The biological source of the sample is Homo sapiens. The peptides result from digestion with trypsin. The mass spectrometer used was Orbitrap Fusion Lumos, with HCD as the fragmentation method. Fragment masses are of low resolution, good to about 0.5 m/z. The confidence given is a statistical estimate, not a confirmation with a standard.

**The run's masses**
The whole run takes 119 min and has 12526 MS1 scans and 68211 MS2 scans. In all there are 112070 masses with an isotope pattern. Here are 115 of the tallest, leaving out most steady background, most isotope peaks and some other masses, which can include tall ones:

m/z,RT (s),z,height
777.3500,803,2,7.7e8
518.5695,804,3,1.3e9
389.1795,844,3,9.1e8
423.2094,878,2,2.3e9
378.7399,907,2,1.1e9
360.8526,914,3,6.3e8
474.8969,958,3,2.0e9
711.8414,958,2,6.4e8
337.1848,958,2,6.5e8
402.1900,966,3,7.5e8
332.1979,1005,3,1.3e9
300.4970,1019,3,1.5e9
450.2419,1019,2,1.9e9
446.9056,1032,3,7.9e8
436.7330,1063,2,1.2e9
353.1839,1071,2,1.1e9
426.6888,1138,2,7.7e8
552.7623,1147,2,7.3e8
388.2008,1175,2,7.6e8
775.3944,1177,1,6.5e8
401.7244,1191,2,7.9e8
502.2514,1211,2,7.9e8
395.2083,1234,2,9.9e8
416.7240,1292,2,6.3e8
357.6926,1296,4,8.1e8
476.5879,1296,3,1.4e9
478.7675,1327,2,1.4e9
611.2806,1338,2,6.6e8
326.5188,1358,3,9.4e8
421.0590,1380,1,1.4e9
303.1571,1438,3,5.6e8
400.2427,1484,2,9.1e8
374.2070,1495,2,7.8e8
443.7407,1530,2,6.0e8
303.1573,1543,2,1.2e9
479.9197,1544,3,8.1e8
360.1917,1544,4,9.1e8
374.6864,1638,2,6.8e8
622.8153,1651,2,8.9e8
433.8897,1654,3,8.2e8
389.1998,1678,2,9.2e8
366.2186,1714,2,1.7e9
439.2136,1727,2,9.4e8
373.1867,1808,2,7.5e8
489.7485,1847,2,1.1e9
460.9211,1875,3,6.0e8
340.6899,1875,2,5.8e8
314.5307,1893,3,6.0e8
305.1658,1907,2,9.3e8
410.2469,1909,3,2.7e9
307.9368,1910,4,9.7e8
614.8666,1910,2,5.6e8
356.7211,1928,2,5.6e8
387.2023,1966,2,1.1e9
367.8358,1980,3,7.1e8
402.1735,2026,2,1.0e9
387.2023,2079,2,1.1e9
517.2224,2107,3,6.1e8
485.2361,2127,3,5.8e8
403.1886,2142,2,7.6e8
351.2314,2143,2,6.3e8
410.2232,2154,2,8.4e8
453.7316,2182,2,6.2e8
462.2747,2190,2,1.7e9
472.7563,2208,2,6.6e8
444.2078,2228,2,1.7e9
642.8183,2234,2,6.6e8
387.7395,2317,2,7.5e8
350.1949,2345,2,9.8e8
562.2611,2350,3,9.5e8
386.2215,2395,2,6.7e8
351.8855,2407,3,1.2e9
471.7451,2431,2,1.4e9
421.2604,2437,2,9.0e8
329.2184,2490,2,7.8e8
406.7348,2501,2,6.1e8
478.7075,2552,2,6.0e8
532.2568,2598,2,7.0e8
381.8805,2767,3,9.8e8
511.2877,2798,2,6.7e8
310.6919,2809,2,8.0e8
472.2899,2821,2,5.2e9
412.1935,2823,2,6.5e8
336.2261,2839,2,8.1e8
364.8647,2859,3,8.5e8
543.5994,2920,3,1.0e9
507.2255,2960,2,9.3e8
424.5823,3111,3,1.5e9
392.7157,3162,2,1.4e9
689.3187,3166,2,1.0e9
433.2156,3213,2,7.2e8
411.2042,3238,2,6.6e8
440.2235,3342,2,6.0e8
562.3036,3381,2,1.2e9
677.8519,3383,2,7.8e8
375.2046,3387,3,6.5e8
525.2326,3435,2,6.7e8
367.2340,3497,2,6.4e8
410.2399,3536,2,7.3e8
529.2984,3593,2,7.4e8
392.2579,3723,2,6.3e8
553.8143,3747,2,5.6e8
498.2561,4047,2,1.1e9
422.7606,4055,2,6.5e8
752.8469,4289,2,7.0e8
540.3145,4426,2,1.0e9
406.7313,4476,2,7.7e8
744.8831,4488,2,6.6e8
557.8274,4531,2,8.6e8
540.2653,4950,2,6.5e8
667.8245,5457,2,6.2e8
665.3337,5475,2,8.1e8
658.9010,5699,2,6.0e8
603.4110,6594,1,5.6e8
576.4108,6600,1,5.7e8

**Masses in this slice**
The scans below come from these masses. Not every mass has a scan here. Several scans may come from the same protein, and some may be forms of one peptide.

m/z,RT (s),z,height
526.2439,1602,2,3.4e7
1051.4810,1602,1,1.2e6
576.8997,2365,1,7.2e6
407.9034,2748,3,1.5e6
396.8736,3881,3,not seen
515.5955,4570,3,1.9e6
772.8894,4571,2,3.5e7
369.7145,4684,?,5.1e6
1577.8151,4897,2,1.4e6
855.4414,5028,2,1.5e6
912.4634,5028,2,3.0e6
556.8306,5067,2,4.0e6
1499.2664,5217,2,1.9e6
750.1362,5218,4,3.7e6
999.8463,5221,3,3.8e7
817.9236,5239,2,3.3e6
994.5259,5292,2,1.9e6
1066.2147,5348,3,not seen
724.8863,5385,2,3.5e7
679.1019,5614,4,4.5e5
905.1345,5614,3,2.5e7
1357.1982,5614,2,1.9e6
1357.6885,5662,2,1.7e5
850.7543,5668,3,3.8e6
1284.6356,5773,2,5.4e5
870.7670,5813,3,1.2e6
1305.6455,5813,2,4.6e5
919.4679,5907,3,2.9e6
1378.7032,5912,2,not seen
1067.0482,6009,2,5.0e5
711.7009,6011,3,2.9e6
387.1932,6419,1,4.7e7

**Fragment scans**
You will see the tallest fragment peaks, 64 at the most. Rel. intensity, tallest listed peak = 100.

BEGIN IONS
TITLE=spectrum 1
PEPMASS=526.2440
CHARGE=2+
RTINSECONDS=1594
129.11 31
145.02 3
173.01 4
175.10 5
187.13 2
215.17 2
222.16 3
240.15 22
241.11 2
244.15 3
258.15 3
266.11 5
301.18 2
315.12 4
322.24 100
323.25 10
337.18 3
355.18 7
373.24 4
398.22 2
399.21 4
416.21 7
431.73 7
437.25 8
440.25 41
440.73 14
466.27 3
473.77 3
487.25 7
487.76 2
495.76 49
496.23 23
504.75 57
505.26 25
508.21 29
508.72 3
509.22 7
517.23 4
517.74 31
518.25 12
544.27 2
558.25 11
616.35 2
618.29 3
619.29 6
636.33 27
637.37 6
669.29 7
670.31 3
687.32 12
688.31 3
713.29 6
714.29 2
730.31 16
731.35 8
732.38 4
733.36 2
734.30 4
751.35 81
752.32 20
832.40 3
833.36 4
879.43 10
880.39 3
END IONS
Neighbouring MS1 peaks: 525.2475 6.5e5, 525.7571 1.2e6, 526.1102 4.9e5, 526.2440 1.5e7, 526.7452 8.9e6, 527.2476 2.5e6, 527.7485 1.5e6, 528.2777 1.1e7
Ions assigned:
- 175.10: y1 +R
- 322.24: y2 +F
- 437.25: y3 +D
- 508.21: y4 +A
- 636.33: y5 +Q
- 751.35: y6 +D
- 879.43: y7 +K
- 440.25: y7^2+
- 173.01: b1 +[Carbamyl]-E
- 301.18: b2 +K
- 416.21: b3 +D
- 544.27: b4 +Q
- 730.31: b6 +AD
- 618.29: y5-H2O
- 619.29: y5-NH3
- 734.30: y6-NH3
- 398.22: b3-H2O
- 399.21: b3-NH3
- 713.29: b6-NH3
- 145.02: a1
- 637.37: y5 13C
- 714.29: b6-NH3 13C
- 731.35: b6 13C
- 752.32: y6 13C
- 880.39: y7 13C
First choice: [Carbamyl]-EKDQADFR 85%
Protein: Far upstream element-binding protein 3 (FUBP3, Q96I24)

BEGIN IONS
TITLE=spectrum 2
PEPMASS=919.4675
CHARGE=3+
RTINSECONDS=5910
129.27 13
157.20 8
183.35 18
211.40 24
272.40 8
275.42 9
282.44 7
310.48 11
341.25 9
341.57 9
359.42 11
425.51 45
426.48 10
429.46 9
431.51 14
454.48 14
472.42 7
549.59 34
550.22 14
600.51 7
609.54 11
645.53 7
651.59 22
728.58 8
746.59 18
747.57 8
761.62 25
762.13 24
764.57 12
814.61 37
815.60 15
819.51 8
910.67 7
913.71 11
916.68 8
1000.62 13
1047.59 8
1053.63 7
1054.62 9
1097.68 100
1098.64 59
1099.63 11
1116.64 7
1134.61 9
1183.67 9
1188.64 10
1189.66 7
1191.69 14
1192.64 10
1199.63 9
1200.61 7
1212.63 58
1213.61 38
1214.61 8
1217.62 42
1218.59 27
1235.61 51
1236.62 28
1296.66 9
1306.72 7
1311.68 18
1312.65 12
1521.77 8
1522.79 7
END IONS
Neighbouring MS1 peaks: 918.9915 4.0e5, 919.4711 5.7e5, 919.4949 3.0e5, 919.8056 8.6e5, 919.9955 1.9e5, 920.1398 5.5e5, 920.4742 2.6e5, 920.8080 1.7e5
Ions assigned:
- 275.42: y2 +QK
- 431.51: y4 +GV
- 651.59: y6 +GY
- 814.61: y7 +Y
- 1000.62: y9 +SV
- 1097.68: y10 +P
- 549.59: y10^2+
- 1212.63: y11 +D
- 1311.68: y12 +V
- 1521.77: y14 +PL
- 761.62: y14^2+
- 1199.63: y22^2+
- 157.20: b1 +[Carbamyl]-I
- 272.40: b2 +D
- 359.42: b3 +S
- 472.42: b4 +I
- 819.51: b7 +PHL
- 1047.59: b9 +NN
- 1134.61: b10 +S
- 1235.61: b11 +T
- 1053.63: b19^2+
- 341.25: b3-H2O
- 454.48: b4-H2O
- 916.68: b8-NH3
- 1116.64: b10-H2O
- 1217.62: b11-H2O
- 1296.66: b24-H2O^2+
- 129.27: a1 or y1-H2O
- 815.60: y7 13C
- 1098.64: y10 13C
- 1213.61: y11 13C
- 1218.59: b11-H2O 13C
- 1236.62: b11 13C
- 1312.65: y12 13C
- 1522.79: y14 13C
First choice: [Carbamyl]-IDSIPHLNNSTPLVDPSVYGYGVQK 45%
Protein: Far upstream element-binding protein 3 (FUBP3, Q96I24), if the peptide is right

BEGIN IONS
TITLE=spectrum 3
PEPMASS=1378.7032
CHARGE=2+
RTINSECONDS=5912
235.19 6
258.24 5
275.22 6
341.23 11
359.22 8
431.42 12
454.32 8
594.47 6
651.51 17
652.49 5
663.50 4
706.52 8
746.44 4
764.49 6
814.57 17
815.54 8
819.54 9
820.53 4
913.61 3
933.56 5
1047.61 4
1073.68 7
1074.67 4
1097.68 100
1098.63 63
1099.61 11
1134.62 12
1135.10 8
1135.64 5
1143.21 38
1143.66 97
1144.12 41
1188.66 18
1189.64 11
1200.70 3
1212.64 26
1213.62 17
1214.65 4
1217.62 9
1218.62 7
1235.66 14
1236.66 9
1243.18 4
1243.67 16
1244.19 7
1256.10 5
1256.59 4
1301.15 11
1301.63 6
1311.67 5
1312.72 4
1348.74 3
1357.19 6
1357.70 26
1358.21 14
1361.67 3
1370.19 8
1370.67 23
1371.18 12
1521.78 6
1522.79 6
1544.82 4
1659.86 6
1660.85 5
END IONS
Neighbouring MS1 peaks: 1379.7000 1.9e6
Ions assigned:
- 275.22: y2 +QK
- 431.42: y4 +GV
- 594.47: y5 +Y
- 651.51: y6 +G
- 814.57: y7 +Y
- 913.61: y8 +V
- 1097.68: y10 +PS
- 1212.64: y11 +D
- 1311.67: y12 +V
- 1521.78: y14 +PL
- 1143.21: y21^2+
- 1243.18: y23^2+ +SI
- 1301.15: y24^2+ +D
- 359.22: b3 +[Carbamyl]-IDS
- 706.52: b6 +IPH
- 819.54: b7 +L
- 933.56: b8 +N
- 1047.61: b9 +N
- 1134.62: b10 +S
- 1235.66: b11 +T
- 1544.82: b14 +PLV
- 1659.86: b15 +D
- 258.24: y2-NH3
- 341.23: b3-H2O
- 454.32: b4-H2O
- 1217.62: b11-H2O
- 1370.67: prec-NH3^2+
- 652.49: y6 13C
- 815.54: y7 13C
- 820.53: b7 13C
- 1098.63: y10 13C
- 1213.62: y11 13C
- 1236.66: b11 13C
- 1312.72: y12 13C
- 1522.79: y14 13C
- 1660.85: b15 13C
First choice: [Carbamyl]-IDSIPHLNNSTPLVDPSVYGYGVQK 80%
Protein: Far upstream element-binding protein 3 (FUBP3, Q96I24), if the peptide is right

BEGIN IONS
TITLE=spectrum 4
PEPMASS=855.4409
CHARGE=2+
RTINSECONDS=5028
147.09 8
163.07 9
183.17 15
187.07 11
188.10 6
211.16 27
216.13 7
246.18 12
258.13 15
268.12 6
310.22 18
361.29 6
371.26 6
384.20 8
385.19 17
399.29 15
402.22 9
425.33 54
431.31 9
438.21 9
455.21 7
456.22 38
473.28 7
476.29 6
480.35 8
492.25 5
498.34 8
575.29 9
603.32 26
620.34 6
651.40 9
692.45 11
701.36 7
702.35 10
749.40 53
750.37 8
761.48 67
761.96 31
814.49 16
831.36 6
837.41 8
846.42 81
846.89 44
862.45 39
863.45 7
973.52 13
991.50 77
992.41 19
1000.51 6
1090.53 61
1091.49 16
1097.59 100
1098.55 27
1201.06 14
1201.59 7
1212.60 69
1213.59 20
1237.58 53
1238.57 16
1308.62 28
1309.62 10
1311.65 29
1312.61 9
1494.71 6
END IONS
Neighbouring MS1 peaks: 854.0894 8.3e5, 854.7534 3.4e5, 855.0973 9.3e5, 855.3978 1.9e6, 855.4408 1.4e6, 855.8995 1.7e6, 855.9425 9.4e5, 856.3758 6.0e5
Ions assigned:
- 147.09: y1 +K
- 431.31: y4 +GVQ
- 651.40: y6 +GY
- 814.49: y7 +Y
- 1000.51: y9 +SV
- 1097.59: y10 +P
- 1212.60: y11 +D
- 1311.65: y12 +V
- 761.48: y14^2+ +PL
- 399.29: b4
- 498.34: b5 +V
- 268.12: b3-H2O
- 480.35: b5-H2O
- 692.45: b7-H2O
- 371.26: a4
- 1308.62: a13
- 258.13: a3 or y2-NH3
- 846.42: prec-H2O^2+
- 1213.59: y11 13C
- 1312.61: y12 13C
First choice: STPLVDPSVYGYGVQK 99%
Protein: Far upstream element-binding protein 3 (FUBP3, Q96I24)

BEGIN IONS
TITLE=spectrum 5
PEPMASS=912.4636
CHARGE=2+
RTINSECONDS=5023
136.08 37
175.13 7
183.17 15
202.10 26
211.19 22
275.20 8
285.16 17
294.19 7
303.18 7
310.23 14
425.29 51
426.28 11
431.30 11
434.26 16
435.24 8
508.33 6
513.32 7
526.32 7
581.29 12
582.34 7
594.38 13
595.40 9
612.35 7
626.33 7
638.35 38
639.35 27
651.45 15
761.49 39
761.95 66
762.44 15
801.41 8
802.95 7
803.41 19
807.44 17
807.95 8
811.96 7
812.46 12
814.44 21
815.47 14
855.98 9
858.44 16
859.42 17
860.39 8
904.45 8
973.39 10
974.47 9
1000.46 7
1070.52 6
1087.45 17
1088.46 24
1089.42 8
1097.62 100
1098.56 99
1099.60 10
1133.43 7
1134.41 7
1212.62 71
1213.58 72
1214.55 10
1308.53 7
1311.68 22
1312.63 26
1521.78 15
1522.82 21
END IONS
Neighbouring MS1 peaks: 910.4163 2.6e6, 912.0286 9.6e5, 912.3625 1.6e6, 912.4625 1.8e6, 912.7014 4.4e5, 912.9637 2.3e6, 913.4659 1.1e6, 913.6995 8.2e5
Relative to scan 4, the neutral mass is about 114.05 Da heavier. The two peak together, so the shorter may have broken off the longer in the ion source. Recurring here: that scan's y4, y6, y7, y9, y10, y11, y12 and y14^2+. Moved by the same mass: scan 4's b4 to 513.32 (b5 here), b5 to 612.35 (b6 here).
Ions assigned:
- 431.30: y4
- 651.45: y6 +GY
- 814.44: y7 +Y
- 1000.46: y9 +SV
- 1097.62: y10 +P
- 1212.62: y11 +D
- 1311.68: y12 +V
- 1521.78: y14 +PL
- 761.49: y14^2+
- 811.96: y15^2+ +T
- 202.10: b2 +NS
- 303.18: b3 +T
- 513.32: b5 +PL
- 612.35: b6 +V
- 802.95: y15-H2O^2+
- 285.16: b3-H2O
- 807.44: b8-NH3
- 1213.58: b12-NH3
- 594.38: y5 or b6-H2O
- 136.08: imm. Y
- 815.47: y7 13C
- 1214.55: b12-NH3 13C
First choice: NSTPLVDPSVYGYGVQK 99%
Protein: Far upstream element-binding protein 3 (FUBP3, Q96I24)

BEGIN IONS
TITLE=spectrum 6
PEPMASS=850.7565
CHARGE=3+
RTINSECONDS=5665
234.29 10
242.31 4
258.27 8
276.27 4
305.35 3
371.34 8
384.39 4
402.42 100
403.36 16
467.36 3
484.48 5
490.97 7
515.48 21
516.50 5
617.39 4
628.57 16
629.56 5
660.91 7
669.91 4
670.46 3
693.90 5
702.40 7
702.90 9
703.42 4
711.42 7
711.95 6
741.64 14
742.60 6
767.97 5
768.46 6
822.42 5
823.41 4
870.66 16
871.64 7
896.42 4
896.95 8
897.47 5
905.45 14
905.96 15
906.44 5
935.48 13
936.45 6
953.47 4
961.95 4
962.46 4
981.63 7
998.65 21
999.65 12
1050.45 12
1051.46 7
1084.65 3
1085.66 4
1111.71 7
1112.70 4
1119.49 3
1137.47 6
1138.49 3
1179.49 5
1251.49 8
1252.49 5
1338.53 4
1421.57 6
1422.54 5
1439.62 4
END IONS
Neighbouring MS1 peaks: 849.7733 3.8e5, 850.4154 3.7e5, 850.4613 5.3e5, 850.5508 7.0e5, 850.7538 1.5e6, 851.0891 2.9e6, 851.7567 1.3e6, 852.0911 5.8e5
Ions assigned:
- 234.29: y2 +SK
- 305.35: y3 +A
- 402.42: y4 +P
- 515.48: y5 +I
- 258.27: y5^2+
- 628.57: y6 +L
- 741.64: y7 +I
- 371.34: y7^2+
- 870.66: y8 +E
- 998.65: y9 +Q
- 1111.71: y10 +I
- 822.42: b8
- 935.48: b9 +I
- 1050.45: b10 +D
- 1137.47: b11 +S
- 1251.49: b12 +N
- 1338.53: b13 +S
- 669.91: b13^2+
- 1439.62: b14 +T
- 905.45: b17^2+ +IQE
- 384.39: y4-H2O
- 1119.49: b11-H2O
- 617.39: b12-H2O^2+
- 660.91: b13-H2O^2+
- 711.42: b14-H2O^2+
- 767.97: b15-H2O^2+
- 403.36: y4 13C
- 516.50: y5 13C
- 629.56: y6 13C
- 742.60: y7 13C
- 871.64: y8 13C
- 936.45: b9 13C
- 999.65: y9 13C
- 1051.46: b10 13C
- 1112.70: y10 13C
- 1138.49: b11 13C
- 1252.49: b12 13C
First choice: NGPGFHN[Ammonia-loss]DIDSNSTIQEILIPASK 45%; else N[Ammonia-loss]GPGFHNDIDSNSTIQEILIPASK 25%
Protein: Far upstream element-binding protein 3 (FUBP3, Q96I24), if the peptide is right

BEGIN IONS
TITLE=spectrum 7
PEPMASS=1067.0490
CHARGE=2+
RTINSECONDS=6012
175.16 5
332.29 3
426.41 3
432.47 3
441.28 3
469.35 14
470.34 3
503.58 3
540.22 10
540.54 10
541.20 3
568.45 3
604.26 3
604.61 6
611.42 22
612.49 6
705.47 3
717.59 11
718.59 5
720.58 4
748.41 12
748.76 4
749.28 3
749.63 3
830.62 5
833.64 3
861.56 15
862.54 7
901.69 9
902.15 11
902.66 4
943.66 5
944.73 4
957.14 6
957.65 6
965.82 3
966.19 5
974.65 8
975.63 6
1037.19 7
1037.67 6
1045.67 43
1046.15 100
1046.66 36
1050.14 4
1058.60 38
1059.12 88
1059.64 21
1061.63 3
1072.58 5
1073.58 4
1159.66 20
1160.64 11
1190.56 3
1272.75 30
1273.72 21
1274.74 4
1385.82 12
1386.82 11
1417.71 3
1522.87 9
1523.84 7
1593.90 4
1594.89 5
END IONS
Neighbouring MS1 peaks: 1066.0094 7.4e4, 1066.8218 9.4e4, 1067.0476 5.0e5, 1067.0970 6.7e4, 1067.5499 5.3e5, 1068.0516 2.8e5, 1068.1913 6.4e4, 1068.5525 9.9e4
Ions assigned:
- 175.16: y1 +R
- 432.47: y3 +QE
- 503.58: y4 +A
- 604.61: y5 +T
- 717.59: y6 +L
- 830.62: y7 +I
- 943.66: y8 +L
- 1072.58: y9 +E
- 1159.66: y10 +S
- 1272.75: y11 +I
- 1385.82: y12 +I
- 1522.87: y13 +H
- 1593.90: y14 +A
- 901.69: y16^2+ +HA
- 965.82: y17^2+ +Q
- 332.29: b2 +[Carbamyl]-C[Carbamidomethyl]Q
- 469.35: b3 +H
- 540.54: b4 +A
- 611.42: b5 +A
- 748.41: b6 +H
- 861.56: b7 +I
- 974.65: b8 +I
- 1061.63: b9 +S
- 1190.56: b10 +E
- 957.65: b8-NH3
- 441.28: a3
- 720.58: a6
- 470.34: b3 13C
- 612.49: b5 13C
- 718.59: y6 13C
- 862.54: b7 13C
- 944.73: y8 13C
- 975.63: b8 13C
- 1160.64: y10 13C
- 1273.72: y11 13C
- 1386.82: y12 13C
- 1523.84: y13 13C
- 1594.89: y14 13C
First choice: [Carbamyl]-C[Carbamidomethyl]QHAAHIISELILTAQER 90%
Protein: Far upstream element-binding protein 3 (FUBP3, Q96I24)

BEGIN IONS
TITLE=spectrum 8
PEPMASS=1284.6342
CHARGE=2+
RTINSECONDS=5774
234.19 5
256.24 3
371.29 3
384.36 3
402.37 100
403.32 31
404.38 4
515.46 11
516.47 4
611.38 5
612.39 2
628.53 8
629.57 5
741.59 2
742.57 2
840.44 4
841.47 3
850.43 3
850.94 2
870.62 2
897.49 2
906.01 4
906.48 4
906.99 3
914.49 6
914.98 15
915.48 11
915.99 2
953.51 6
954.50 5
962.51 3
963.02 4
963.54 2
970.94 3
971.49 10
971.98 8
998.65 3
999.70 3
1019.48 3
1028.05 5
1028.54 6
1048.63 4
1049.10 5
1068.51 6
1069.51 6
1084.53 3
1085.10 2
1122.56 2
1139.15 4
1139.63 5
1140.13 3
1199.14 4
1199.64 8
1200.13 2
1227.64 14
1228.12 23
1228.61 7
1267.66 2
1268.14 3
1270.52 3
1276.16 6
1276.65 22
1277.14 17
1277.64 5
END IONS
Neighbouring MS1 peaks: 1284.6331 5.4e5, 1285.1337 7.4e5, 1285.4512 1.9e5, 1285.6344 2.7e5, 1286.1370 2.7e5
Ions assigned:
- 234.19: y2 +SK
- 402.37: y4 +PA
- 515.46: y5 +I
- 628.53: y6 +L
- 741.59: y7 +I
- 870.62: y8 +E
- 998.65: y9 +Q
- 1048.63: y19^2+
- 1227.64: y23^2+
- 840.44: b8
- 953.51: b9 +I
- 1068.51: b10 +D
- 384.36: y4-H2O
- 611.38: y6-NH3
- 403.32: y4 13C
- 516.47: y5 13C
- 612.39: y6-NH3 13C
First choice: NGPGFHN[Deamidated]DIDSNSTIQEILIPASK 35%; else N[Deamidated]GPGFHNDIDSNSTIQEILIPASK 20%
Protein: Far upstream element-binding protein 3 (FUBP3, Q96I24), if the peptide is right

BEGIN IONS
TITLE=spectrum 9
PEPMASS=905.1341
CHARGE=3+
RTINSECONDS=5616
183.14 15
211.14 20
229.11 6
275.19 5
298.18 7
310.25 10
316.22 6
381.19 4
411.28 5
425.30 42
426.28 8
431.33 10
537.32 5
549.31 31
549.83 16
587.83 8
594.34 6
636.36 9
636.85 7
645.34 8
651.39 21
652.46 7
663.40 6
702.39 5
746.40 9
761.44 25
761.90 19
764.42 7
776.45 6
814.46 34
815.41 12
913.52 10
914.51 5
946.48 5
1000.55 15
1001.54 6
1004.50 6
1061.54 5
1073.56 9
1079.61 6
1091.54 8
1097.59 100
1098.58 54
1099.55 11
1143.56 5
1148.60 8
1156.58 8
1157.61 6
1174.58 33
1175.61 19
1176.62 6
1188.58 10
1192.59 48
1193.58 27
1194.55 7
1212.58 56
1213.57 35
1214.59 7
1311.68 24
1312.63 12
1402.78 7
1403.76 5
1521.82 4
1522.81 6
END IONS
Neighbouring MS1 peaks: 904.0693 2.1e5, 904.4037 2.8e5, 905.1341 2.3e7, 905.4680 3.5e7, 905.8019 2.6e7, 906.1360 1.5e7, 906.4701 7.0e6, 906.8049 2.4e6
Relative to scan 5, this peptide measures about 889.47 Da heavier. The peaks in common include that scan's y6, y7, y9, y10, y11, y12, y14 and y14^2+. Moved by the same mass: that scan's b2 to 1091.54 (b10 here), b3 to 1192.59 (b11 here), b5 to 1402.78 (b13 here).
Ions assigned:
- 275.19: y2 +QK
- 431.33: y4 +GV
- 594.34: y5 +Y
- 651.39: y6 +G
- 814.46: y7 +Y
- 913.52: y8 +V
- 1000.55: y9 +S
- 1097.59: y10 +P
- 549.31: y10^2+
- 1212.58: y11 +D
- 1311.68: y12 +V
- 1521.82: y14 +PL
- 761.44: y14^2+
- 229.11: b2 +ID
- 316.22: b3 +S
- 663.40: b6 +IPH
- 776.45: b7 +L
- 1004.50: b9 +NN
- 1091.54: b10 +S
- 1192.59: b11 +T
- 1402.78: b13 +PL
- 1079.61: y10-H2O
- 211.14: b2-H2O
- 298.18: b3-H2O
- 411.28: b4-H2O
- 1073.56: b10-H2O
- 1174.58: b11-H2O
- 636.36: b12-H2O^2+
- 652.46: y6 13C
- 815.41: y7 13C
- 914.51: y8 13C
- 1001.54: y9 13C
- 1098.58: y10 13C
- 1193.58: b11 13C
- 1213.57: y11 13C
- 1312.63: y12 13C
- 1403.76: b13 13C
First choice: IDSIPHLNNSTPLVDPSVYGYGVQK 99%
Protein: Far upstream element-binding protein 3 (FUBP3, Q96I24)

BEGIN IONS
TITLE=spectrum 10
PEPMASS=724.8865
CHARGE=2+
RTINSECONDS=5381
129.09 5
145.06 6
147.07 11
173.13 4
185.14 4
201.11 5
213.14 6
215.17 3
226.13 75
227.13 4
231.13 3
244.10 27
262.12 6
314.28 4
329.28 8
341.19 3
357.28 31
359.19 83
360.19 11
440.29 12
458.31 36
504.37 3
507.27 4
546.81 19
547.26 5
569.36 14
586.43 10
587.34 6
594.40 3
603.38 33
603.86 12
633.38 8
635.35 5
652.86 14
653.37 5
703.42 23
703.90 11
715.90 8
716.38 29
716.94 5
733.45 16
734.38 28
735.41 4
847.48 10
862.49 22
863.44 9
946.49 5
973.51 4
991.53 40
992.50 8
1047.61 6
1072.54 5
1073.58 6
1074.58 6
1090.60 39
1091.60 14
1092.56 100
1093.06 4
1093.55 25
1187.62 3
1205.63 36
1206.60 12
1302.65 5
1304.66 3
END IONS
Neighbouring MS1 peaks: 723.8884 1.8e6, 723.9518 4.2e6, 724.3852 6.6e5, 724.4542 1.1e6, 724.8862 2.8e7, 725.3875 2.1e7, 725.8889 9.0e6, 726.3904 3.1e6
Ions assigned:
- 147.07: y1 +K
- 262.12: y2 +D
- 359.19: y3 +P
- 586.43: y5 +KV
- 733.45: y6 +F
- 862.49: y7 +E
- 991.53: y8 +E
- 1092.56: y9 +T
- 546.81: y9^2+
- 1205.63: y10 +I
- 603.38: y10^2+
- 1304.66: y11 +V
- 652.86: y11^2+
- 145.06: b1 +[Carbamyl]-T
- 244.10: b2 +V
- 357.28: b3 +I
- 587.34: b5 +TE
- 863.44: b7 +EF
- 1090.60: b9 +KV
- 1302.65: b11 +PD
- 129.09: y1-H2O
- 341.19: y3-H2O
- 1074.58: y9-H2O
- 226.13: b2-H2O
- 1072.54: b9-H2O
- 1073.58: b9-NH3
- 329.28: a3
- 440.29: b4-H2O or y4-H2O
- 458.31: y4 or b4
- 569.36: b5-H2O or y5-NH3
- 715.90: prec-H2O^2+
- 360.19: y3 13C
- 992.50: y8 13C
- 1091.60: b9 13C
- 1206.60: y10 13C
First choice: [Carbamyl]-TVITEEFKVPDK 85%
Protein: Far upstream element-binding protein 3 (FUBP3, Q96I24)

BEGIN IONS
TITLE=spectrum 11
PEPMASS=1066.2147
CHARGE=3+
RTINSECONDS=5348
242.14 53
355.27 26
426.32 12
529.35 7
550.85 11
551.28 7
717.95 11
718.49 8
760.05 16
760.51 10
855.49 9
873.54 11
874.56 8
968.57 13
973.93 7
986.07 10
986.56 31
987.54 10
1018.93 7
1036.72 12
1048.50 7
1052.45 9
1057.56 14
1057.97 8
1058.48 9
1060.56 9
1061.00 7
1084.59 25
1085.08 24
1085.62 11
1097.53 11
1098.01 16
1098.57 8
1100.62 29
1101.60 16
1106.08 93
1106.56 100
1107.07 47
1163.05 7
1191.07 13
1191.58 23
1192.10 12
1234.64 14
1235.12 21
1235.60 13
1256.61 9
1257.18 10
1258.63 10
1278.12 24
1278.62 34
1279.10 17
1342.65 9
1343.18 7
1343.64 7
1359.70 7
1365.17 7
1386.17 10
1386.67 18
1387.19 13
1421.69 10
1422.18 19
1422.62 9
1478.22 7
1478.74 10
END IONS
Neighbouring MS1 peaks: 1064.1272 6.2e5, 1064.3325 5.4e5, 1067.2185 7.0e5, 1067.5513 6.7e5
Ions assigned:
- 1100.62: y9
- 550.85: y9^2+
- 1258.63: y11 +GT
- 1359.70: y12 +T
- 1057.56: y18^2+
- 1106.56: y19^2+ +P
- 1163.05: y20^2+ +I
- 1191.58: y21^2+ +G
- 1235.12: y22^2+ +S
- 1278.62: y23^2+ +S
- 1386.67: y25^2+ +SE
- 1422.18: y26^2+ +A
- 1478.74: y27^2+ +I
- 986.07: y27^3+
- 242.14: b2 +IQ
- 355.27: b3 +I
- 426.32: b4 +A
- 873.54: b9
- 986.56: b10 +I
- 1048.50: y18-H2O^2+
- 855.49: b9-H2O
- 968.57: b10-H2O
- 1342.65: y24^2+ or y12-NH3
- 1060.56: prec-H2O^3+
- 987.54: b10 13C
- 1101.60: y9 13C
First choice: IQIASESSGIPERPC[Carbamidomethyl]VLTGTPESIEQAK[Carbamyl]R 60%
Protein: Far upstream element-binding protein 3 (FUBP3, Q96I24), if the peptide is right

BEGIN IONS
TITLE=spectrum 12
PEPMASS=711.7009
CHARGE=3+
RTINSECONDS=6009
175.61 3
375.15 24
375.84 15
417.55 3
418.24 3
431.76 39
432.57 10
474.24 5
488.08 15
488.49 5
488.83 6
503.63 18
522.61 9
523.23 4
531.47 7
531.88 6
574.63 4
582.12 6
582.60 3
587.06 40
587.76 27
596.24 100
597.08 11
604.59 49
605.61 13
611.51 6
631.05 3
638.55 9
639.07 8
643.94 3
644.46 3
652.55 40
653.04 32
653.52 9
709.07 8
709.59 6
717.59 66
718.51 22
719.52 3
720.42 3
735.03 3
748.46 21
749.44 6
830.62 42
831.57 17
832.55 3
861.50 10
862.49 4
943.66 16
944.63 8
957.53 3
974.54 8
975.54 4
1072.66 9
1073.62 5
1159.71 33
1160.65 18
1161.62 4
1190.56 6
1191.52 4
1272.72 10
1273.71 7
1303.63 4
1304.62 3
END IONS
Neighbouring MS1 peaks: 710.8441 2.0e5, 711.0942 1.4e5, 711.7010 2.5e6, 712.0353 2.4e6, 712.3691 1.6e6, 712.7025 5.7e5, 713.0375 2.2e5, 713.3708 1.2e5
Ions assigned:
- 503.63: y4
- 604.59: y5 +T
- 717.59: y6 +L
- 830.62: y7 +I
- 943.66: y8 +L
- 1072.66: y9 +E
- 1159.71: y10 +S
- 1272.72: y11 +I
- 611.51: b5
- 748.46: b6 +H
- 375.15: b6^2+
- 861.50: b7 +I
- 974.54: b8 +I
- 488.08: b8^2+
- 531.47: b9^2+ +S
- 1190.56: b10 +E
- 596.24: b10^2+
- 1303.63: b11 +L
- 652.55: b11^2+
- 709.07: b12^2+ +I
- 957.53: b8-NH3
- 522.61: b9-H2O^2+
- 587.06: b10-H2O^2+
- 605.61: y5 13C
- 718.51: y6 13C
- 749.44: b6 13C
- 831.57: y7 13C
- 862.49: b7 13C
- 944.63: y8 13C
- 975.54: b8 13C
- 1073.62: y9 13C
- 1160.65: y10 13C
- 1191.52: b10 13C
- 1273.71: y11 13C
- 1304.62: b11 13C
First choice: [Carbamyl]-C[Carbamidomethyl]QHAAHIISELILTAQER 25%
Protein: Far upstream element-binding protein 3 (FUBP3, Q96I24), if the peptide is right

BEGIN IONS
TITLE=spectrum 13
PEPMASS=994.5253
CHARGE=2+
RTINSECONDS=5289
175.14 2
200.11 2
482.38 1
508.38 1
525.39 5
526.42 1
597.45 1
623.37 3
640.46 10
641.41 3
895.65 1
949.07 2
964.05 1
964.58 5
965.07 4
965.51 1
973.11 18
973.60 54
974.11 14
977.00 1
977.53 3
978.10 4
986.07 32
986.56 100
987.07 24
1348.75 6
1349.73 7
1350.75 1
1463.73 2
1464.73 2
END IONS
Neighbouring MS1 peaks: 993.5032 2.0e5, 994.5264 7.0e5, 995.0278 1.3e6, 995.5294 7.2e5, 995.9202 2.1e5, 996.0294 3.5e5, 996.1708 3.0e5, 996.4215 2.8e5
Ions assigned:
- 175.14: y1 +R
- 1348.75: y13
- 200.11: b1 +[Carbamyl]-R
- 525.39: b4 +PLD
- 640.46: b5 +D
- 623.37: b5-NH3
- 526.42: b4 13C
- 641.41: b5 13C
First choice: [Carbamyl]-RPLDDGVGNQLGALVHQR 40%
Protein: Far upstream element-binding protein 3 (FUBP3, Q96I24), if the peptide is right

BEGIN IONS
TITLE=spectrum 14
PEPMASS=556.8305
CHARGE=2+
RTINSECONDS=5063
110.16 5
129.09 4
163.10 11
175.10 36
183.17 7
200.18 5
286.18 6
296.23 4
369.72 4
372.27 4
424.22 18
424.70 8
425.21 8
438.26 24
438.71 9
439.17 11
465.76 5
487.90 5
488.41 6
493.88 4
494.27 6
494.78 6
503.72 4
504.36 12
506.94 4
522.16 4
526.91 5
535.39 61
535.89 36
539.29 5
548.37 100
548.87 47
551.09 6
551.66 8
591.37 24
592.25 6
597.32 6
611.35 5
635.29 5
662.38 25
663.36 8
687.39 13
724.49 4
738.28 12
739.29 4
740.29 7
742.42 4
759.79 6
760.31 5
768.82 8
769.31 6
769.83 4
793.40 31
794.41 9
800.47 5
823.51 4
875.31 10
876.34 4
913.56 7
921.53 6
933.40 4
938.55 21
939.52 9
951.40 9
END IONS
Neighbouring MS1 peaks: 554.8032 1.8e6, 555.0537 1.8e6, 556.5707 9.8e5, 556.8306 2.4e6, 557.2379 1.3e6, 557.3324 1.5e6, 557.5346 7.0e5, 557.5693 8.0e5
Ions assigned:
- 175.10: y1 +R
- 687.39: y6
- 800.47: y7 +L
- 913.56: y8 +L
- 200.18: b1 +[Carbamyl]-R
- 611.35: b5
- 724.49: b6 +I
- 823.51: b7 +V
- 938.55: b8 +D
- 372.27: y3-NH3
- 296.23: b2-NH3
- 921.53: b8-NH3
- 939.52: b8 13C
First choice: [Carbamyl]-RLLGQIVDR 65%
Protein: Far upstream element-binding protein 3 (FUBP3, Q96I24), if the peptide is right

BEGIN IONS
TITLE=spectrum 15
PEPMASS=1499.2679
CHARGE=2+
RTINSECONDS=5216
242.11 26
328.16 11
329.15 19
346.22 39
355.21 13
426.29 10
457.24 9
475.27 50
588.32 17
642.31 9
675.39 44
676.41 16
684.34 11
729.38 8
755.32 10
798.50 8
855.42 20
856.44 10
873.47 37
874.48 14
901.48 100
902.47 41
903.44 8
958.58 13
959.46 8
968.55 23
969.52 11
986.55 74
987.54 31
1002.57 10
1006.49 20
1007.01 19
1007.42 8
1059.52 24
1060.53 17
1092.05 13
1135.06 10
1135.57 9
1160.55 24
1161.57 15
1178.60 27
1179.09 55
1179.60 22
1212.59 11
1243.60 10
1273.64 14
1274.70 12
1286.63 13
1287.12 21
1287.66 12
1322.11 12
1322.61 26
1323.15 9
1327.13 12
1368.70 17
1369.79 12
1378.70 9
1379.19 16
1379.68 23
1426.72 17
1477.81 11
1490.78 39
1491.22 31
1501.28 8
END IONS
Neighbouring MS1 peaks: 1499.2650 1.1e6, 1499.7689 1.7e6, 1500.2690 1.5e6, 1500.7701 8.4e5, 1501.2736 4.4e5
Ions assigned:
- 346.22: y3 +QAK
- 475.27: y4 +E
- 588.32: y5 +I
- 675.39: y6 +S
- 901.48: y8 +PE
- 1002.57: y9 +T
- 1059.52: y10 +G
- 1160.55: y11 +T
- 1273.64: y12 +L
- 1006.49: y18^2+
- 1135.06: y21^2+ +SGI
- 1179.09: y22^2+ +S
- 1286.63: y24^2+ +SE
- 1322.11: y25^2+ +A
- 1378.70: y26^2+ +I
- 242.11: b2 +IQ
- 355.21: b3 +I
- 426.29: b4 +A
- 642.31: b6 +SE
- 729.38: b7 +S
- 873.47: b9 +SG
- 986.55: b10 +I
- 1212.59: b12 +PE
- 1368.70: b13 +R
- 328.16: y3-H2O
- 329.15: y3-NH3
- 457.24: y4-H2O
- 798.50: b8-H2O
- 855.42: b9-H2O
- 968.55: b10-H2O
- 958.58: a10
- 1491.22: prec-NH3^2+
- 676.41: y6 13C
- 874.48: b9 13C
- 902.47: y8 13C
- 987.54: b10 13C
- 1060.53: y10 13C
- 1161.57: y11 13C
- 1274.70: y12 13C
- 1369.79: b13 13C
First choice: IQIASESSGIPERPC[Carbamidomethyl]VLTGTPESIEQAK 99%
Protein: Far upstream element-binding protein 3 (FUBP3, Q96I24)

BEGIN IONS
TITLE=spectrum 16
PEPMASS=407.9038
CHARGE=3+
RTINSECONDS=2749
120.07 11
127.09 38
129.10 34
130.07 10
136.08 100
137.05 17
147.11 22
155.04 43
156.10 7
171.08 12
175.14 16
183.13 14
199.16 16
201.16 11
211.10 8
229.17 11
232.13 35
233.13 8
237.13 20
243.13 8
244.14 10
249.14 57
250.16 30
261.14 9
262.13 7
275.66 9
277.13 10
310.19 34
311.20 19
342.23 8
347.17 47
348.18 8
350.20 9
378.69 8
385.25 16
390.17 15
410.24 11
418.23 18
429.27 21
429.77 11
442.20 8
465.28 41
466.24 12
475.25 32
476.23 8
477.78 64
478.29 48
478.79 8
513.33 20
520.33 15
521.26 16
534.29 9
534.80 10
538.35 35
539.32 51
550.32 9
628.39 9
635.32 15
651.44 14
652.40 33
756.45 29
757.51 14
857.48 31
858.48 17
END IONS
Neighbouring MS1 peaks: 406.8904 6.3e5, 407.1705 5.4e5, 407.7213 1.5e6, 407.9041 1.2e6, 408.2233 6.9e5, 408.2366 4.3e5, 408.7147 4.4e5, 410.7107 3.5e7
Ions assigned:
- 175.14: y1 +R
- 385.25: y3 +PL
- 513.33: y4 +K
- 628.39: y5 +D
- 350.20: y6^2+ +A
- 756.45: y7 +G
- 378.69: y7^2+
- 857.48: y8 +T
- 429.27: y8^2+
- 477.78: y9^2+ +P
- 534.80: y10^2+ +L
- 155.04: b2 +GP
- 347.17: b4-H2O
- 410.24: b9-H2O^2+
- 127.09: a2
- 757.51: y7 13C
- 858.48: y8 13C
First choice: GPLPTGADKPLR 99%
Protein: Far upstream element-binding protein 3 (FUBP3, Q96I24)

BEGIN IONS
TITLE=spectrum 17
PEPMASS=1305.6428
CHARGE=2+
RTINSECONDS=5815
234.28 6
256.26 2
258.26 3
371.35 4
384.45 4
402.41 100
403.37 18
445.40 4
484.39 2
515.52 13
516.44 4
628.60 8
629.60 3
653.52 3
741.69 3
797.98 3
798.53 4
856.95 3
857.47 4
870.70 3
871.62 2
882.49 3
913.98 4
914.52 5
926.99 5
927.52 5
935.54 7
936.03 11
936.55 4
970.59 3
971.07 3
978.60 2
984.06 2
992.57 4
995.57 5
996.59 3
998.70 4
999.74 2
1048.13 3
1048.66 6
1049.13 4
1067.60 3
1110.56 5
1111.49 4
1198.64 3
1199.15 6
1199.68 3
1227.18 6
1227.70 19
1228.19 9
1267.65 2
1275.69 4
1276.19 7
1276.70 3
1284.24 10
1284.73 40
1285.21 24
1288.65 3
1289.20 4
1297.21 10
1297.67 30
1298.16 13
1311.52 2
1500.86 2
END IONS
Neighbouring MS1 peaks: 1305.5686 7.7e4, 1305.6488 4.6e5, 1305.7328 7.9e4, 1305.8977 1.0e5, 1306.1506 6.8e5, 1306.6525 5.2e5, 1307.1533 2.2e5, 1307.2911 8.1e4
Ions assigned:
- 234.28: y2 +SK
- 402.41: y4 +PA
- 515.52: y5 +I
- 628.60: y6 +L
- 741.69: y7 +I
- 870.70: y8 +E
- 998.70: y9 +Q
- 1048.13: y19^2+
- 653.52: b6
- 882.49: b8 +ND
- 995.57: b9 +I
- 1110.56: b10 +D
- 1311.52: b12 +SN
- 384.45: y4-H2O
- 978.60: b9-NH3
- 403.37: y4 13C
- 629.60: y6 13C
- 996.59: b9 13C
- 999.74: y9 13C
- 1111.49: b10 13C
First choice: [Carbamyl]-NGPGFHNDIDSNSTIQEILIPASK 85%
Protein: Far upstream element-binding protein 3 (FUBP3, Q96I24)

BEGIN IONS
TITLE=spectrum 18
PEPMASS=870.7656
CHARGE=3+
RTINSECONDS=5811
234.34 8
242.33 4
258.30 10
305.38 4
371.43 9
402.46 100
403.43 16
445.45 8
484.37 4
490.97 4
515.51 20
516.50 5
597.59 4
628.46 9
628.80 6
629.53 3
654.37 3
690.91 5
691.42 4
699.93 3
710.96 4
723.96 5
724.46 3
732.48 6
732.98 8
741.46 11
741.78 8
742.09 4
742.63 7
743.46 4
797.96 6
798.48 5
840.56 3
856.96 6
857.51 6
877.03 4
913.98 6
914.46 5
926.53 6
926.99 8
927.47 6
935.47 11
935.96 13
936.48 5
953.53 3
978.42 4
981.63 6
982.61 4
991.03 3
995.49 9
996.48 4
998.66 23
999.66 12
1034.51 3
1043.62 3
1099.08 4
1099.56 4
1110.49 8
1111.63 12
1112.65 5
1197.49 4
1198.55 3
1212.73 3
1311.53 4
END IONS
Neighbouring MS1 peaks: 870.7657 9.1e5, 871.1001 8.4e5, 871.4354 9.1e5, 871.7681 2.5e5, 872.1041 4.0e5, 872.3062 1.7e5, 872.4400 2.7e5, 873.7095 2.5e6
The same neutral mass as scan 17, at another charge and at about the same time. Shared peaks include that scan's b10, b12, y2, y4, y5, y6, y7 and y9.
Ions assigned:
- 234.34: y2 +SK
- 305.38: y3 +A
- 402.46: y4 +P
- 515.51: y5 +I
- 258.30: y5^2+
- 628.46: y6 +L
- 741.46: y7 +I
- 371.43: y7^2+
- 998.66: y9 +QE
- 1111.63: y10 +I
- 1212.73: y11 +T
- 995.49: b9
- 1110.49: b10 +D
- 1197.49: b11 +S
- 1311.53: b12 +N
- 699.93: b13^2+ +S
- 935.47: b17^2+
- 981.63: y9-NH3
- 403.43: y4 13C
- 516.50: y5 13C
- 982.61: y9-NH3 13C
- 996.48: b9 13C
- 999.66: y9 13C
- 1112.65: y10 13C
- 1198.55: b11 13C
First choice: [Carbamyl]-NGPGFHNDIDSNSTIQEILIPASK 75%
Protein: Far upstream element-binding protein 3 (FUBP3, Q96I24), if the peptide is right

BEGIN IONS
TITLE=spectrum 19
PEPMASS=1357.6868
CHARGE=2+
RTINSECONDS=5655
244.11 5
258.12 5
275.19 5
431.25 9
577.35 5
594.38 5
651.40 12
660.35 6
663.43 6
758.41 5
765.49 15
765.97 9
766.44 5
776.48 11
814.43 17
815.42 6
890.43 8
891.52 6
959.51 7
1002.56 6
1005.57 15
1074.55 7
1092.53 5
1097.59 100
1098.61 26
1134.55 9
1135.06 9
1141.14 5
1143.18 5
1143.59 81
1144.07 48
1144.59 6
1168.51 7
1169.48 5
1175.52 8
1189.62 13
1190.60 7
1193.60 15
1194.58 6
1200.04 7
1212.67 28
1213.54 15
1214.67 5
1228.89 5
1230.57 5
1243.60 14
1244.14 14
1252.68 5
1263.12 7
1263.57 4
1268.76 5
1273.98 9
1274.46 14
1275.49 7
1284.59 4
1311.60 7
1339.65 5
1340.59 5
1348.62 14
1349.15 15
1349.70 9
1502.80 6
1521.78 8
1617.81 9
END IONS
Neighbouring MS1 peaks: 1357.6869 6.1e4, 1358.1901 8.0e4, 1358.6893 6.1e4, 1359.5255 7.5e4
Compared with scan 9, this peptide measures about 0.98 Da heavier. Recurring here: scan 9's y4, y5, y6, y7, y10, y11, y12 and y14.
Ions assigned:
- 275.19: y2 +QK
- 431.25: y4 +GV
- 594.38: y5 +Y
- 651.40: y6 +G
- 814.43: y7 +Y
- 1097.59: y10 +PSV
- 1212.67: y11 +D
- 1311.60: y12 +V
- 1521.78: y14 +PL
- 1143.59: y21^2+
- 1200.04: y22^2+ +I
- 1243.60: y23^2+ +S
- 663.43: b6
- 776.48: b7 +L
- 890.43: b8 +N
- 1005.57: b9 +N[Deamidated]
- 1092.53: b10 +S
- 1193.60: b11 +T
- 1502.80: b14 +PLV
- 1617.81: b15 +D
- 258.12: y2-NH3
- 577.35: y5-NH3
- 1134.55: y21-H2O^2+
- 758.41: b7-H2O
- 1074.55: b10-H2O
- 1175.52: b11-H2O
- 1348.62: prec-H2O^2+
- 815.42: y7 13C
- 1098.61: y10 13C
- 1213.54: y11 13C
First choice: IDSIPHLNN[Deamidated]STPLVDPSVYGYGVQK 55%; else IDSIPHLN[Deamidated]NSTPLVDPSVYGYGVQK 45%
Protein: Far upstream element-binding protein 3 (FUBP3, Q96I24)

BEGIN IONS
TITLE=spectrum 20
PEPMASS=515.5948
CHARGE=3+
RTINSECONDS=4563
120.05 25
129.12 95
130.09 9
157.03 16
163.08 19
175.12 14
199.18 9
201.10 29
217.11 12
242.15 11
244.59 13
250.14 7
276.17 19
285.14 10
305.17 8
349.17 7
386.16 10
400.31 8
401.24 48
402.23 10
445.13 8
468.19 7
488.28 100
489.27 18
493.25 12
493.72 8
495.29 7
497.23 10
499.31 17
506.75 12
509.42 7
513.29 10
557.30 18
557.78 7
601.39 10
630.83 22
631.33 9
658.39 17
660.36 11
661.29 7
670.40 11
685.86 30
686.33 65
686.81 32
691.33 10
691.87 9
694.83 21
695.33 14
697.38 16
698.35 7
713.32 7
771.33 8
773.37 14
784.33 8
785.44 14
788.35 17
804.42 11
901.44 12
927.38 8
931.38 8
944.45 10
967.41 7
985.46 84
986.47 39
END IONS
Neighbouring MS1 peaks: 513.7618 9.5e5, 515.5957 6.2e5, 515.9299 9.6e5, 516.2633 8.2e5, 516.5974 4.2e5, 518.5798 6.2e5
Ions assigned:
- 175.12: y1 +R
- 401.24: y3 +PE
- 201.10: y3^2+
- 488.28: y4 +S
- 244.59: y4^2+
- 601.39: y5 +I
- 658.39: y6 +G
- 773.37: y7 +D
- 985.46: y9 +PD
- 493.25: y9^2+
- 557.30: y10^2+ +K
- 630.83: y11^2+ +F
- 694.83: y12^2+ +Q
- 285.14: b2 +[Carbamyl]-IQ
- 944.45: b8
- 686.33: b12^2+
- 967.41: y9-H2O
- 927.38: b8-NH3
- 129.12: a1
- 157.03: b1 or y1-H2O
- 120.05: imm. F
- 402.23: y3 13C
- 489.27: y4 13C
- 986.47: y9 13C
First choice: [Carbamyl]-IQFKPDDGISPER 90%
Protein: Far upstream element-binding protein 3 (FUBP3, Q96I24)

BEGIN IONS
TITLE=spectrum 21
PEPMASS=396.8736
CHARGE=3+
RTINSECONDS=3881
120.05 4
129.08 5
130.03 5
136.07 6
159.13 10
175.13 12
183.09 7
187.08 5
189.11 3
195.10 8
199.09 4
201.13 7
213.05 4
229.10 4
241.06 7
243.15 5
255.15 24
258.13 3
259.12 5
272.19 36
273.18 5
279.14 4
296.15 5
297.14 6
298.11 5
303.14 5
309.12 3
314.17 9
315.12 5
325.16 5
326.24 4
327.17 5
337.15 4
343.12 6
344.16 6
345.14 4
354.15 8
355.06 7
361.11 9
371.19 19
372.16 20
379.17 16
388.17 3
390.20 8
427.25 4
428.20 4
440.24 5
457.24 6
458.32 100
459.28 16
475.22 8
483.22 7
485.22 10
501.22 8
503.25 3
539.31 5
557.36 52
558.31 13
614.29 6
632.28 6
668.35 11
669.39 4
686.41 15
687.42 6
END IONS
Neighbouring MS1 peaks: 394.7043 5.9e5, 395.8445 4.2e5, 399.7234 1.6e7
Ions assigned:
- 175.13: y1 +R
- 272.19: y2 +P
- 371.19: y3 +V
- 458.32: y4 +S
- 557.36: y5 +V
- 686.41: y6 +E
- 189.11: b2 +MG
- 303.14: b4 +GG
- 390.20: b5 +S
- 503.25: b6 +I
- 632.28: b7 +E
- 255.15: y2-NH3
- 440.24: y4-H2O
- 539.31: y5-H2O
- 668.35: y6-H2O
- 372.16: b5-H2O
- 485.22: b6-H2O
- 558.31: y5 13C
- 687.42: y6 13C
First choice: MGGGSIEVSVPR 99%
Protein: Far upstream element-binding protein 3 (FUBP3, Q96I24)

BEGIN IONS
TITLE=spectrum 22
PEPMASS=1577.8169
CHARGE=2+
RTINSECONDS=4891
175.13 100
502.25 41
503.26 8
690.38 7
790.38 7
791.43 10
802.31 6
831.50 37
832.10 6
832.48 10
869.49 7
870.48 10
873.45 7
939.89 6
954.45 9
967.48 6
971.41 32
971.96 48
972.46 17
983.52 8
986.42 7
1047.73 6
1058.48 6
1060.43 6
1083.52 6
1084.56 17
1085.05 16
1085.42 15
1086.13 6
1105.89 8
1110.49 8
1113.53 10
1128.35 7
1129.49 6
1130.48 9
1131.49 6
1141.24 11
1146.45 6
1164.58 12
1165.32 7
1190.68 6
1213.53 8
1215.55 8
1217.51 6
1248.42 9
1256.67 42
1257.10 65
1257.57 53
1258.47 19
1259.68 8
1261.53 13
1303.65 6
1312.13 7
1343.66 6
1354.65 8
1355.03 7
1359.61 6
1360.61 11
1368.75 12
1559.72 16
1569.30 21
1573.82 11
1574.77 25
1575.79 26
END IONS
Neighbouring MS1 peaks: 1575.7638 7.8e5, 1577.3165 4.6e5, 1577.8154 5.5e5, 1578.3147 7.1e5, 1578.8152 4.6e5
Ions assigned:
- 175.13: y1 +R
- 502.25: y4 +QAK
- 831.50: y7 +SIE
- 1215.55: y11
- 971.96: y17^2+
- 1084.56: y19^2+ +PE
- 1141.24: y20^2+ +I
- 1213.53: y22^2+ +SG
- 1257.10: y23^2+ +S
- 873.45: b9
- 986.42: b10 +I
- 1083.52: b11 +P
- 1368.75: b13 +ER
- 1312.13: y24-H2O^2+
- 1569.30: prec-NH3^2+
- 503.26: y4 13C
First choice: IQIASESSGIPERPC[Carbamidomethyl]VLTGTPESIEQAKR picked at isotope +1 90%
Protein: Far upstream element-binding protein 3 (FUBP3, Q96I24)

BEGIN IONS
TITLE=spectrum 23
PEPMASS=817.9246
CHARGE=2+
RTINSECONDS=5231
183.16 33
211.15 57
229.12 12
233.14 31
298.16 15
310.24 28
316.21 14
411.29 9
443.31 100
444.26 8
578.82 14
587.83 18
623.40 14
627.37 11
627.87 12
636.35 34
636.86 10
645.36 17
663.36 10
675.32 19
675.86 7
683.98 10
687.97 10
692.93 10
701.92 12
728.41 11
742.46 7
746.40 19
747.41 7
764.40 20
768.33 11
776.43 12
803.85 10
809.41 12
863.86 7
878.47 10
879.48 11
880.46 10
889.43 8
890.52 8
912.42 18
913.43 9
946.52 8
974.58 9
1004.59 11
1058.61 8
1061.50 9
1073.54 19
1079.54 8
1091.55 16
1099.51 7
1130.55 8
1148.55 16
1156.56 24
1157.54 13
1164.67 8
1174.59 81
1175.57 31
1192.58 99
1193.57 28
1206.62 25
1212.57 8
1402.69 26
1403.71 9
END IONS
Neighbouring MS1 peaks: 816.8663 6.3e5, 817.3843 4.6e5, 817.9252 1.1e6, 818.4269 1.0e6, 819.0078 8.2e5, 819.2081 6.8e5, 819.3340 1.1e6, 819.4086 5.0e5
Relative to scan 9, this peptide measures about 1078.55 Da lighter. The peaks in common include that scan's b2, b3, b6, b7, b9, b10, b11 and b13. Shifted by that mass: scan 9's y12 to 233.14 (y2 here), y14 to 443.31 (y4 here).
Ions assigned:
- 233.14: y2 +VD
- 443.31: y4 +PL
- 1206.62: y11
- 229.12: b2 +ID
- 316.21: b3 +S
- 663.36: b6 +IPH
- 776.43: b7 +L
- 890.52: b8 +N
- 1004.59: b9 +N
- 1091.55: b10 +S
- 1192.58: b11 +T
- 1402.69: b13 +PL
- 701.92: b13^2+
- 728.41: y7-NH3
- 211.15: b2-H2O
- 298.16: b3-H2O
- 411.29: b4-H2O
- 645.36: b6-H2O
- 1073.54: b10-H2O
- 1174.59: b11-H2O
- 636.35: b12-H2O^2+
- 742.46: b14-H2O^2+
- 1164.67: a11
- 444.26: y4 13C
- 1175.57: b11-H2O 13C
- 1193.57: b11 13C
- 1403.71: b13 13C
First choice: IDSIPHLNNSTPLVD 99%
Protein: Far upstream element-binding protein 3 (FUBP3, Q96I24)

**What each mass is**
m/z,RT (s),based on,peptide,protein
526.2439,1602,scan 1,[Carbamyl]-EKDQADFR,FUBP3
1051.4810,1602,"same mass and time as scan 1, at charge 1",[Carbamyl]-EKDQADFR,FUBP3
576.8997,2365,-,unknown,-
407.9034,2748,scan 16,GPLPTGADKPLR,FUBP3
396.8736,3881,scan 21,MGGGSIEVSVPR,FUBP3
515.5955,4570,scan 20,[Carbamyl]-IQFKPDDGISPER,FUBP3
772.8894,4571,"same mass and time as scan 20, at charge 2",[Carbamyl]-IQFKPDDGISPER,FUBP3
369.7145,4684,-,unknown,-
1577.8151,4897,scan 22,IQIASESSGIPERPC[Carbamidomethyl]VLTGTPESIEQAKR picked at isotope +1,FUBP3
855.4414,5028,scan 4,STPLVDPSVYGYGVQK,FUBP3
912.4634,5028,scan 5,NSTPLVDPSVYGYGVQK,FUBP3
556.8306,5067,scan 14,[Carbamyl]-RLLGQIVDR (uncertain),"FUBP3, if the peptide is right"
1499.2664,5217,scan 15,IQIASESSGIPERPC[Carbamidomethyl]VLTGTPESIEQAK,FUBP3
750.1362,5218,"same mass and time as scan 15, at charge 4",IQIASESSGIPERPC[Carbamidomethyl]VLTGTPESIEQAK,FUBP3
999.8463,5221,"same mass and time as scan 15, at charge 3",IQIASESSGIPERPC[Carbamidomethyl]VLTGTPESIEQAK,FUBP3
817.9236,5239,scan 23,IDSIPHLNNSTPLVD,FUBP3
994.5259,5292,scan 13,[Carbamyl]-RPLDDGVGNQLGALVHQR (only a guess),"FUBP3, if the peptide is right"
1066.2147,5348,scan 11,IQIASESSGIPERPC[Carbamidomethyl]VLTGTPESIEQAK[Carbamyl]R (uncertain),"FUBP3, if the peptide is right"
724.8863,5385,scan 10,[Carbamyl]-TVITEEFKVPDK,FUBP3
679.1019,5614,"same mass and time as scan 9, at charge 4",IDSIPHLNNSTPLVDPSVYGYGVQK,FUBP3
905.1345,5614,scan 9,IDSIPHLNNSTPLVDPSVYGYGVQK,FUBP3
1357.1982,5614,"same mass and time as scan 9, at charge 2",IDSIPHLNNSTPLVDPSVYGYGVQK,FUBP3
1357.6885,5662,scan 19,IDSIPHLNN[Deamidated]STPLVDPSVYGYGVQK (site uncertain),FUBP3
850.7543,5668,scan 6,NGPGFHN[Ammonia-loss]DIDSNSTIQEILIPASK (only a guess),"FUBP3, if the peptide is right"
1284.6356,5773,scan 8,NGPGFHN[Deamidated]DIDSNSTIQEILIPASK (only a guess),"FUBP3, if the peptide is right"
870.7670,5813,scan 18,[Carbamyl]-NGPGFHNDIDSNSTIQEILIPASK (uncertain),"FUBP3, if the peptide is right"
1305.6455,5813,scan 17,[Carbamyl]-NGPGFHNDIDSNSTIQEILIPASK,FUBP3
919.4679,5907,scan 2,[Carbamyl]-IDSIPHLNNSTPLVDPSVYGYGVQK (only a guess),"FUBP3, if the peptide is right"
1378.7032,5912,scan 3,[Carbamyl]-IDSIPHLNNSTPLVDPSVYGYGVQK (uncertain),"FUBP3, if the peptide is right"
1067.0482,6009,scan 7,[Carbamyl]-C[Carbamidomethyl]QHAAHIISELILTAQER,FUBP3
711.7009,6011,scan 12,[Carbamyl]-C[Carbamidomethyl]QHAAHIISELILTAQER (only a guess),"FUBP3, if the peptide is right"
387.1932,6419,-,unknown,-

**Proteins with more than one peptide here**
- Scans 1, 4, 5, 7, 9, 10, 15, 16, 17, 19, 20, 21, 22 and 23: 13 peptides of Far upstream element-binding protein 3 (FUBP3, Q96I24). These scans cover residues 33-57, 76-87, 111-139, 150-173, 202-213, 234-241, 251-262, 287-299 and 310-327 of its 572 residues. Scans 2, 3, 6, 8, 11, 12, 13, 14 and 18 may belong here too.